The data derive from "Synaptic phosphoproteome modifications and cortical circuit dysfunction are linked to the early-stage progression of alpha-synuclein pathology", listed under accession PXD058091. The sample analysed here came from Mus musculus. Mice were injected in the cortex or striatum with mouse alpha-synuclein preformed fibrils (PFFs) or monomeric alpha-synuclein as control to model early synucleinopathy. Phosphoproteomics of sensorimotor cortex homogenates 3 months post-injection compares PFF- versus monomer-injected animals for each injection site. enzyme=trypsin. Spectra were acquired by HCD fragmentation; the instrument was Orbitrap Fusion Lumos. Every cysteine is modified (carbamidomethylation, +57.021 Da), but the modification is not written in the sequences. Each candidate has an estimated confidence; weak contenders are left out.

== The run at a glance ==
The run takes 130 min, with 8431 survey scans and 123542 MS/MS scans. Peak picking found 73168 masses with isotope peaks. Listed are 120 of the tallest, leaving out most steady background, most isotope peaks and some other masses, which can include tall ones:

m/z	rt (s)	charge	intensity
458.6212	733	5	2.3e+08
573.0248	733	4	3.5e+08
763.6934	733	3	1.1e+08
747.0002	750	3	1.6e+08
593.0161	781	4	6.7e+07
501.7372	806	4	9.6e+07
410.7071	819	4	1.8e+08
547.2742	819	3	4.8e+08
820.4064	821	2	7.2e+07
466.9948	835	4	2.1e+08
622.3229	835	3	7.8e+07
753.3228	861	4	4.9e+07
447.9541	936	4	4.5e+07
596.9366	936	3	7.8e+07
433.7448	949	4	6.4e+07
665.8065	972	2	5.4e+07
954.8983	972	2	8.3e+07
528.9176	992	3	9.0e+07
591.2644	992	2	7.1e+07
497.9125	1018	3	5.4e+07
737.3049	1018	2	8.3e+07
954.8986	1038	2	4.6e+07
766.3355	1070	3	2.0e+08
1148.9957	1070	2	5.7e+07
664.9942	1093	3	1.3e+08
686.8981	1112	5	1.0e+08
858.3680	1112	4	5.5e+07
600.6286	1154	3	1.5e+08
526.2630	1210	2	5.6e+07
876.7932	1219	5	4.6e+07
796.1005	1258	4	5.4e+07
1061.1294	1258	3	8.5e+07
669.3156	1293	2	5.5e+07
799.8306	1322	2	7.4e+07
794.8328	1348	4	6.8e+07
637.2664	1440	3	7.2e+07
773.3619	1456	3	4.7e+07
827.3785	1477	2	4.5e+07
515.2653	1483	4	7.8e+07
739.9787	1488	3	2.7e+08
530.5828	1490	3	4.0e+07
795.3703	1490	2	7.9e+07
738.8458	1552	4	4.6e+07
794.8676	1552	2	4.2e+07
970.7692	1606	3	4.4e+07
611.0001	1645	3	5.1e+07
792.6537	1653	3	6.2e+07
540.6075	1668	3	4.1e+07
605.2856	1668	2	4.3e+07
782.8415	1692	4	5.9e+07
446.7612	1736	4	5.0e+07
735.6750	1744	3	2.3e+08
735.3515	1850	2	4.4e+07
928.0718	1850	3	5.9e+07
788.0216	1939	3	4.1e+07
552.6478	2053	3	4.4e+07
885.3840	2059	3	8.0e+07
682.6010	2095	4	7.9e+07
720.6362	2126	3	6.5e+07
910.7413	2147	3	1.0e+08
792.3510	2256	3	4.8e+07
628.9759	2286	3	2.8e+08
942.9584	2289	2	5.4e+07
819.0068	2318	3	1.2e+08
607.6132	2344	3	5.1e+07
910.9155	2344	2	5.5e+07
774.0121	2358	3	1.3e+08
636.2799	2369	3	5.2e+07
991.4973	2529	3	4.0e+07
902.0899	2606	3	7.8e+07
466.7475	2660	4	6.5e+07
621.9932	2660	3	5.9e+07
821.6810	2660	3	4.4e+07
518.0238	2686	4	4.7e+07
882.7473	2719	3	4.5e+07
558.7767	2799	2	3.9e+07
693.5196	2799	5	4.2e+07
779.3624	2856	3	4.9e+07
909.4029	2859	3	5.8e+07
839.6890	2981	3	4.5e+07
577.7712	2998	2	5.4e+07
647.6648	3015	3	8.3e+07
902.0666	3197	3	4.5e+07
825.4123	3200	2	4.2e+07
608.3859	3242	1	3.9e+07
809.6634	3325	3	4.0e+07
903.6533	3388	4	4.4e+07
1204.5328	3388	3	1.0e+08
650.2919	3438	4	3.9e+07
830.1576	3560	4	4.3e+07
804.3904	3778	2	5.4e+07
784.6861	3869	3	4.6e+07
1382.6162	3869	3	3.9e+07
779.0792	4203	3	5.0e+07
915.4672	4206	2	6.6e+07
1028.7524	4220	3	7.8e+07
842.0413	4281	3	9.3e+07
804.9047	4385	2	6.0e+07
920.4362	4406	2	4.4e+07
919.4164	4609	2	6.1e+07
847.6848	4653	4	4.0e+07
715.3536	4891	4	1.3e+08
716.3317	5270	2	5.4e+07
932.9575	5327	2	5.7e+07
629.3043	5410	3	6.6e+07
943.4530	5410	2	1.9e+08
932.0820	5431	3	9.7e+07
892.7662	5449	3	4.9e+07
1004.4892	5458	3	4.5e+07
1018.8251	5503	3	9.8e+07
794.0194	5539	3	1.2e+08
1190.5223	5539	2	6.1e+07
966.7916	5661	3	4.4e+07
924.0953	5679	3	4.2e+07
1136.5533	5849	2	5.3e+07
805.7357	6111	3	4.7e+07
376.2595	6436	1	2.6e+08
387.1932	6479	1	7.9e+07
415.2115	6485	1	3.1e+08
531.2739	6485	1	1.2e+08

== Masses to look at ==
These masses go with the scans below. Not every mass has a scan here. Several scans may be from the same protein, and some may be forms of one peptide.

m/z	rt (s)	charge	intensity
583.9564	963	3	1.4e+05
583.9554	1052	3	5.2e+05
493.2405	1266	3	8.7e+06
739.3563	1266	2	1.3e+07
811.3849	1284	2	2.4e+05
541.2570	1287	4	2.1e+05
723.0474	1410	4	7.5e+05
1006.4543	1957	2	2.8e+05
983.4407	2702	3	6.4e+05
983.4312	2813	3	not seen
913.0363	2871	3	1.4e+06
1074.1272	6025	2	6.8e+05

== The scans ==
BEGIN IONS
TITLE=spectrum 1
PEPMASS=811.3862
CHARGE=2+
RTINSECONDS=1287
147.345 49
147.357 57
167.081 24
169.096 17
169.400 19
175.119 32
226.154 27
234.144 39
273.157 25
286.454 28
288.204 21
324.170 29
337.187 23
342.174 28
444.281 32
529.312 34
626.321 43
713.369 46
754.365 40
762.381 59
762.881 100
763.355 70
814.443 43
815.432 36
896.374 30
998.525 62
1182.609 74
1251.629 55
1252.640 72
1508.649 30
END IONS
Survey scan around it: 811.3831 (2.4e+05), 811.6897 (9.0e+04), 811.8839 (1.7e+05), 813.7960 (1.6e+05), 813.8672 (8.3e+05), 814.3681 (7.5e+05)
Identified fragments: 175.119 -> y1 +R; 288.204 -> y2 +L; 529.312 -> y5 +PGS; 814.443 -> y8 +PTS; 998.525 -> y10 +PS; 1182.609 -> y12 +PS; 273.157 -> b3 +SGK; 1251.629 -> y13-H3PO4; 626.321 -> y13-H3PO4²⁺; 342.174 -> b4-H3PO4; 762.381 -> prec-H3PO4²⁺; 762.881 -> prec-H3PO4²⁺ 13C; 1252.640 -> y13-H3PO4 13C
Proposed sequence: SGKS[+79.9663]PSPSPTSPGSLR
Estimated confidence: probable, 90%
Alternatives: -
Protein: Serine/threonine-protein kinase DCLK1 (Dclk1, Q9JLM8)

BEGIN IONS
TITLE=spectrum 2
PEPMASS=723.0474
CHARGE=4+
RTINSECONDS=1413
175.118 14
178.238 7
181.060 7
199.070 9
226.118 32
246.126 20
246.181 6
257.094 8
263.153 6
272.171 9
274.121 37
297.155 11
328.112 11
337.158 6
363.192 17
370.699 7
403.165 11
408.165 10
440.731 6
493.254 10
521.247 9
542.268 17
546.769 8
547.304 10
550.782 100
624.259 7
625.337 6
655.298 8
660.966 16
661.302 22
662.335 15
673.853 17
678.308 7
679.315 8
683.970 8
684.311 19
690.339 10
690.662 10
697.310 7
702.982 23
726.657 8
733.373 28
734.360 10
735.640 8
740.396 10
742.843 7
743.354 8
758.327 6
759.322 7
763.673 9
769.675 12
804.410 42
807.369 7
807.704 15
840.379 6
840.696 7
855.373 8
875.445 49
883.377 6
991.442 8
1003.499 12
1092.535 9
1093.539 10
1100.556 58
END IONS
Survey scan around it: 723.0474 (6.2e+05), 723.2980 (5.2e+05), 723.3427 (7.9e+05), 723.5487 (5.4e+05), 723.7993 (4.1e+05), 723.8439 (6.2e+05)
Identified fragments: 175.118 -> y1 +R; 263.153 -> y4²⁺ +GHR; 363.192 -> y6²⁺ +AE; 742.843 -> y13²⁺; 274.121 -> b2 +IC; 246.126 -> a2
Proposed sequence: ICLEAGS[+79.9663]PTGS[+79.9663]GDQSSRGEDAEGHRR
Estimated confidence: unlikely, 30%
Alternatives: ICLEAGS[+79.9663]PT[+79.9663]GSGDQSSRGEDAEGHRR - unlikely, 15%
Protein: APC membrane recruitment protein 2 (Amer2, Q8CCJ4), if the peptide is right
Likely co-fragmented peptide: ESEPQAAADATEVK/2 at m/z 723.34, with 246.181 -> y2; 547.304 -> y5; 662.335 -> y6; 733.373 -> y7; 804.410 -> y8; 875.445 -> y9; 1003.499 -> y10; 1100.556 -> y11

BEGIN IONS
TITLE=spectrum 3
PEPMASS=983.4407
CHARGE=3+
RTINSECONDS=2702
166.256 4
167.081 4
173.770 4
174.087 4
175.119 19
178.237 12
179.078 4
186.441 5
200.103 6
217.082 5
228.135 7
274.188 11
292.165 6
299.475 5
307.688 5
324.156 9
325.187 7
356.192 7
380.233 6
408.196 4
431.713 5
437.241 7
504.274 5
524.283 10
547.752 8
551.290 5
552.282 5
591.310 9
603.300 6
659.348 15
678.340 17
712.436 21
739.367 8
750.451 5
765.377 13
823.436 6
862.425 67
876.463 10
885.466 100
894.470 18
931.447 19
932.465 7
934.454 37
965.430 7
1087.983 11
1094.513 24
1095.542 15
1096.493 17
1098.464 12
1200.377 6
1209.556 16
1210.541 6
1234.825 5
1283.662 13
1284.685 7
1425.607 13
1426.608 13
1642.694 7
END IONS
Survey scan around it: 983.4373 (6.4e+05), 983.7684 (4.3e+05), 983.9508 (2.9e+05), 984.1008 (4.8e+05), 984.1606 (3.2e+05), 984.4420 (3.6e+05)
Identified fragments: 175.119 -> y1 +R; 274.188 -> y2 +V; 504.274 -> y4 +ET; 591.310 -> y5 +S; 678.340 -> y6 +S; 765.377 -> y7 +S; 862.425 -> y8 +P; 431.713 -> y8²⁺; 292.165 -> b2 +YK; 659.348 -> b6; 931.447 -> y9-H3PO4; 1094.513 -> y10-H3PO4; 547.752 -> y10-H3PO4²⁺; 1425.607 -> y13-H3PO4; 1096.493 -> y20-H3PO4²⁺; 739.367 -> b7-NH3; 324.156 -> internal PPE; 437.241 -> internal PPEL; 1426.608 -> y13-H3PO4 13C
Proposed sequence: YKAQPAPPELNSESEDYS[+79.9663]PSSSETVR
Estimated confidence: probable, 90%
Alternatives: -
Protein: Serine/threonine-protein kinase DCLK1 (Dclk1, Q9JLM8)

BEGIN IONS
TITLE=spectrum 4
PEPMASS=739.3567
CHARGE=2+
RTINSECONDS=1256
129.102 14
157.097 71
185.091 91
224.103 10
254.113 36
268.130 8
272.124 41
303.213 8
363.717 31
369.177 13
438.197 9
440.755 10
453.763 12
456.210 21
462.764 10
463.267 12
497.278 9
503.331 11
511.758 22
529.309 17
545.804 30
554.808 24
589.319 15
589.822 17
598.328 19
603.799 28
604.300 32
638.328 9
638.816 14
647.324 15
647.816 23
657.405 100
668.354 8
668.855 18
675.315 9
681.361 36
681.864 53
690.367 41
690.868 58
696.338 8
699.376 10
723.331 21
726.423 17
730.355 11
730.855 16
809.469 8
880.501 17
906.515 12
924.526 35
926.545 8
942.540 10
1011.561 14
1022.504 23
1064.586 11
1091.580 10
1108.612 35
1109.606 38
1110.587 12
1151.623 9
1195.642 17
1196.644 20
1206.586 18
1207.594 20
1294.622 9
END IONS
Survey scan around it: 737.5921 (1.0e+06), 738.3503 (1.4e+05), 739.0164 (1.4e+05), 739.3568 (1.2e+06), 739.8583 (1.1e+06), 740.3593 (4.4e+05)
Identified fragments: 303.213 -> y2 +RK; 503.331 -> y4 +SL; 657.405 -> y6 +PG; 1022.504 -> y9 +PTS[+79.9663]; 511.758 -> y9²⁺; 1206.586 -> y11 +PS; 603.799 -> y11²⁺; 647.324 -> y12²⁺ +S; 185.091 -> b2 +SP; 272.124 -> b3 +S; 369.177 -> b4 +P; 456.210 -> b5 +S; 129.102 -> y1-H2O; 726.423 -> y7-H3PO4; 363.717 -> y7-H3PO4²⁺; 924.526 -> y9-H3PO4; 462.764 -> y9-H3PO4²⁺; 1011.561 -> y10-H3PO4; 1108.612 -> y11-H3PO4; 554.808 -> y11-H3PO4²⁺; 1195.642 -> y12-H3PO4; 598.328 -> y12-H3PO4²⁺; 254.113 -> b3-H2O; 438.197 -> b5-H2O; 723.331 -> b8-H3PO4; 157.097 -> a2; 690.367 -> prec-H3PO4²⁺; 730.355 -> prec-H2O²⁺; 730.855 -> prec-NH3²⁺; 604.300 -> y11²⁺ 13C; 690.868 -> prec-H3PO4²⁺ 13C; 1109.606 -> y11-H3PO4 13C; 1196.644 -> y12-H3PO4 13C; 1207.594 -> y11 13C
Proposed sequence: SPSPSPTS[+79.9663]PGSLRK
Estimated confidence: confident, 99%
Alternatives: -
Protein: Serine/threonine-protein kinase DCLK1 (Dclk1, Q9JLM8)

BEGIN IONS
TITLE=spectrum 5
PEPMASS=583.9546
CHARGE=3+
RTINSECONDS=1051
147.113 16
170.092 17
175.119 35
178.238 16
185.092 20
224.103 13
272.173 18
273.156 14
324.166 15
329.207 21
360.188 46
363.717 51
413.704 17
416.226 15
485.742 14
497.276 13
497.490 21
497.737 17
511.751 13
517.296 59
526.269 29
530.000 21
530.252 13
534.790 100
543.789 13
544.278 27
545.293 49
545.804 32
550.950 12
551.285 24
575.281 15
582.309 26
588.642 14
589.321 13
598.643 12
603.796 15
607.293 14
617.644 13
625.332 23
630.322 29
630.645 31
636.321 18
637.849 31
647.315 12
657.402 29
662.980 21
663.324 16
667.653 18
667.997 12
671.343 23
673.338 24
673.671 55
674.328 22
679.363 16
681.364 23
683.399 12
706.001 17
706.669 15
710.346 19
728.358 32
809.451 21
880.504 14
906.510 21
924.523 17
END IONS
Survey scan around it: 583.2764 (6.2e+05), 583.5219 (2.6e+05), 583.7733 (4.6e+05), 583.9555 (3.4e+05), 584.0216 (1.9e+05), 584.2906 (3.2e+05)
Compared with scan 4, this peptide measures about 272.14 Da heavier. Recurring here: scan 4's y6, y9²⁺, y11²⁺ and y12²⁺. Moved by the same mass: that scan's b3 to 544.278 (b6 here), b5 to 728.358 (b8 here).
Identified fragments: 147.113 -> y1 +K; 657.402 -> y6; 329.207 -> y6²⁺; 511.751 -> y9²⁺ +PTS[+79.9663]; 603.796 -> y11²⁺ +PS; 647.315 -> y12²⁺ +S; 273.156 -> b3 +SGK; 360.188 -> b4 +S; 544.278 -> b6 +PS; 728.358 -> b8 +PS; 363.717 -> y7-H3PO4²⁺; 924.523 -> y9-H3PO4; 526.269 -> b6-H2O; 710.346 -> b8-H2O; 575.281 -> b13-H3PO4²⁺
Proposed sequence: SGKSPSPSPTS[+79.9663]PGSLRK
Estimated confidence: probable, 95%
Alternatives: -
Protein: Serine/threonine-protein kinase DCLK1 (Dclk1, Q9JLM8)

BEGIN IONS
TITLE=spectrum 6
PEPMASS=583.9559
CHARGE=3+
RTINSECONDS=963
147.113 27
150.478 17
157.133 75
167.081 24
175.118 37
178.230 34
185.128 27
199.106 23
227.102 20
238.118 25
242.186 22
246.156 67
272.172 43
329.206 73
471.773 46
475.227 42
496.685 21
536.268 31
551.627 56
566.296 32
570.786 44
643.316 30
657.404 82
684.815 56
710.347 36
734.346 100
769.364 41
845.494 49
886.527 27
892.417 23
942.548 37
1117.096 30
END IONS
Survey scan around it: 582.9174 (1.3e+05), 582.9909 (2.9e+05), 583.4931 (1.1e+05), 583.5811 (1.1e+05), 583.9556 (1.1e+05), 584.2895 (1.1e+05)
Identified fragments: 147.113 -> y1 +K; 657.404 -> y6; 329.206 -> y6²⁺; 845.494 -> y8 +TS; 942.548 -> y9 +P; 471.773 -> y9²⁺; 710.347 -> b8-H3PO4
Proposed sequence: SGKSPS[+79.9663]PSPTSPGSLRK
Estimated confidence: unlikely, 35%
Alternatives: SGKS[+79.9663]PSPSPTSPGSLRK - unlikely, 25%; SGKSPSPS[+79.9663]PTSPGSLRK - unlikely, 15%; S[+79.9663]GKSPSPSPTSPGSLRK - unlikely, 10%
Protein: Serine/threonine-protein kinase DCLK1 (Dclk1, Q9JLM8)

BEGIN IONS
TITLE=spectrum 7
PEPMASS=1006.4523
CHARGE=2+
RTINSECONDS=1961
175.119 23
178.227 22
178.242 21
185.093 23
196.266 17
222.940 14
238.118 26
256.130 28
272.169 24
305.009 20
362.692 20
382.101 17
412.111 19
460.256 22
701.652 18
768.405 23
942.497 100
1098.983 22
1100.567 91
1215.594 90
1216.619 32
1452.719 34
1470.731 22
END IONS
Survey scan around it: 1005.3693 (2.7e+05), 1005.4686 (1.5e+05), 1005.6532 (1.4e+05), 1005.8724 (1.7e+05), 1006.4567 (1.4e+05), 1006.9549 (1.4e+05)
Identified fragments: 175.119 -> y1 +R; 272.169 -> y2 +P; 460.256 -> y4 +ST; 942.497 -> y9; 1100.567 -> y11 +GT; 1215.594 -> y12 +N[+0.9840]; 185.093 -> b2 +SP; 256.130 -> b3 +A; 1470.731 -> y15-H2O; 238.118 -> b3-H2O
Proposed sequence: SPAS[+79.9663]TSSVN[+0.9840]GTPGSQLSTPR
Estimated confidence: probable, 90%
Alternatives: -
Protein: Serine/threonine-protein kinase DCLK1 (Dclk1, Q9JLM8)

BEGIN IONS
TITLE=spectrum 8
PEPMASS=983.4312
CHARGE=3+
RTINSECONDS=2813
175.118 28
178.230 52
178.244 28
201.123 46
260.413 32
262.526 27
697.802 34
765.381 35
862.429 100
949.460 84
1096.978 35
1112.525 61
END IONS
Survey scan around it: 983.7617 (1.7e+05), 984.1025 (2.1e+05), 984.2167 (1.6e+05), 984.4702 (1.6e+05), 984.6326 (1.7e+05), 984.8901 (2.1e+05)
Identified fragments: 175.118 -> y1 +R; 765.381 -> y7; 862.429 -> y8 +P; 949.460 -> y9 +S; 1112.525 -> y10 +Y; 201.123 -> internal TV
Proposed sequence: YKAQPAPPELNSES[+79.9663]EDYSPSSSETVR
Estimated confidence: unlikely, 30%
Alternatives: YKAQPAPPELNS[+79.9663]ESEDYSPSSSETVR - unlikely, 25%
Protein: Serine/threonine-protein kinase DCLK1 (Dclk1, Q9JLM8), if the peptide is right

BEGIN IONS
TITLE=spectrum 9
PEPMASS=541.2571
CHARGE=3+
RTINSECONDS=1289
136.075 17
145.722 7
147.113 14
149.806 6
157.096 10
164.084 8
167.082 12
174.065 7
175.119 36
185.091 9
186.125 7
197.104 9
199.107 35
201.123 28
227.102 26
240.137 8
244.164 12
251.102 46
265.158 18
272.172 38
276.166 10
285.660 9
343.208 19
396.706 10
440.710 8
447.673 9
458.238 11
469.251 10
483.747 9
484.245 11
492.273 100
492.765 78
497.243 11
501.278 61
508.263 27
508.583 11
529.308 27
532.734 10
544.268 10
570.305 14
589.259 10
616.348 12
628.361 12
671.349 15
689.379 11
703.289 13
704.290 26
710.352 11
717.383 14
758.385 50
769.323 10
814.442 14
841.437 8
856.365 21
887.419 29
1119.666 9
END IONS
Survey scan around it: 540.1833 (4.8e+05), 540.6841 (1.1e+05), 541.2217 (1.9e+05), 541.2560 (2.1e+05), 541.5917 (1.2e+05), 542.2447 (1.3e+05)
The same neutral mass as scan 1, at another charge and at about the same time. A modification may sit on another residue here, which would move the fragments between the two sites. The peaks in common include that scan's y1, y5 and y8.
Identified fragments: 175.119 -> y1 +R; 529.308 -> y5; 265.158 -> y5²⁺; 616.348 -> y6 +S; 717.383 -> y7 +T; 814.442 -> y8 +P; 544.268 -> b6; 710.352 -> b8-H3PO4
Proposed sequence: SGKSPSPS[+79.9663]PTSPGSLR
Estimated confidence: possible, 60%
Alternatives: SGKSPS[+79.9663]PSPTSPGSLR - unlikely, 15%; SGKS[+79.9663]PSPSPTSPGSLR - unlikely, 10%
Protein: Serine/threonine-protein kinase DCLK1 (Dclk1, Q9JLM8)

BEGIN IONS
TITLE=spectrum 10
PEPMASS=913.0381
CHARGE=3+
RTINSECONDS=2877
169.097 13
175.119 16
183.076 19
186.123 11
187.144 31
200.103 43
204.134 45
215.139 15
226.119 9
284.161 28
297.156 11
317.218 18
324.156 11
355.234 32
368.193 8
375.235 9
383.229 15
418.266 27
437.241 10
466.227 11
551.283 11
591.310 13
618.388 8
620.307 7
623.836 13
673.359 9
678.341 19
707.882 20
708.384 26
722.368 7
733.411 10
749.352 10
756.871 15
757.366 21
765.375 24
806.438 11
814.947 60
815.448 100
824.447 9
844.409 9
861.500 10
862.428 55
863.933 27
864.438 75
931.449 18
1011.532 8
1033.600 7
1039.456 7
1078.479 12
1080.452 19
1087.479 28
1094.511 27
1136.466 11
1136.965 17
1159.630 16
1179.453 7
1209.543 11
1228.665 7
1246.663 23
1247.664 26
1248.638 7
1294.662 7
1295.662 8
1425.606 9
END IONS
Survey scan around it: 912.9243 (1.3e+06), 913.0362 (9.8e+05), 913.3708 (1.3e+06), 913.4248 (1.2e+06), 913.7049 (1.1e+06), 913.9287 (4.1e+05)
Compared with scan 3, this peptide measures about 211.21 Da lighter. Recurring here: that scan's y1, y5, y6, y7 and y8.
Identified fragments: 175.119 -> y1 +R; 375.235 -> y3 +TV; 591.310 -> y5 +SE; 678.341 -> y6 +S; 765.375 -> y7 +S; 862.428 -> y8 +P; 200.103 -> b2 +AQ; 297.156 -> b3 +P; 368.193 -> b4 +A; 844.409 -> y8-H2O; 931.449 -> y9-H3PO4; 466.227 -> y9-H3PO4²⁺; 1094.511 -> y10-H3PO4; 1209.543 -> y11-H3PO4; 1425.606 -> y13-H3PO4; 1136.466 -> y20-H3PO4²⁺; 183.076 -> b2-NH3; 324.156 -> internal PPE; 437.241 -> internal PPEL; 551.283 -> internal PPELN; 1136.965 -> y20-H3PO4²⁺ 13C
Proposed sequence: AQPAPPELNS[+79.9663]ESEDYS[+79.9663]PSSSETVR
Estimated confidence: likely, 75%
Alternatives: AQPAPPELNSES[+79.9663]EDYS[+79.9663]PSSSETVR - unlikely, 20%
Protein: Serine/threonine-protein kinase DCLK1 (Dclk1, Q9JLM8)

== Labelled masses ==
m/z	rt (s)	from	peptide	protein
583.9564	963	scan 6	SGKSPS[+79.9663]PSPTSPGSLRK (site uncertain)	Dclk1
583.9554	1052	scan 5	SGKSPSPSPTS[+79.9663]PGSLRK	Dclk1
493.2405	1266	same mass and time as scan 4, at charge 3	SPSPSPTS[+79.9663]PGSLRK	Dclk1
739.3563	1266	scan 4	SPSPSPTS[+79.9663]PGSLRK	Dclk1
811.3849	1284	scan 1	SGKS[+79.9663]PSPSPTSPGSLR	Dclk1
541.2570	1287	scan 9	SGKSPSPS[+79.9663]PTSPGSLR (site uncertain)	Dclk1
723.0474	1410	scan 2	ICLEAGS[+79.9663]PTGS[+79.9663]GDQSSRGEDAEGHRR (only a guess)	Amer2, if the peptide is right
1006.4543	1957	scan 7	SPAS[+79.9663]TSSVN[+0.9840]GTPGSQLSTPR	Dclk1
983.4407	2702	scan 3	YKAQPAPPELNSESEDYS[+79.9663]PSSSETVR	Dclk1
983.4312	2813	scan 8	YKAQPAPPELNSES[+79.9663]EDYSPSSSETVR (only a guess)	Dclk1, if the peptide is right
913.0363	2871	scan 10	AQPAPPELNS[+79.9663]ESEDYS[+79.9663]PSSSETVR (site uncertain)	Dclk1
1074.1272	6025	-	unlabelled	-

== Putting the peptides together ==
- Scans 1, 3, 4, 5, 6, 7, 9 and 10: 6 peptides of Serine/threonine-protein kinase DCLK1 (Dclk1, Q9JLM8). These scans cover residues 307-343 and 725-750 of its 756 residues. Scan 8 may belong here too.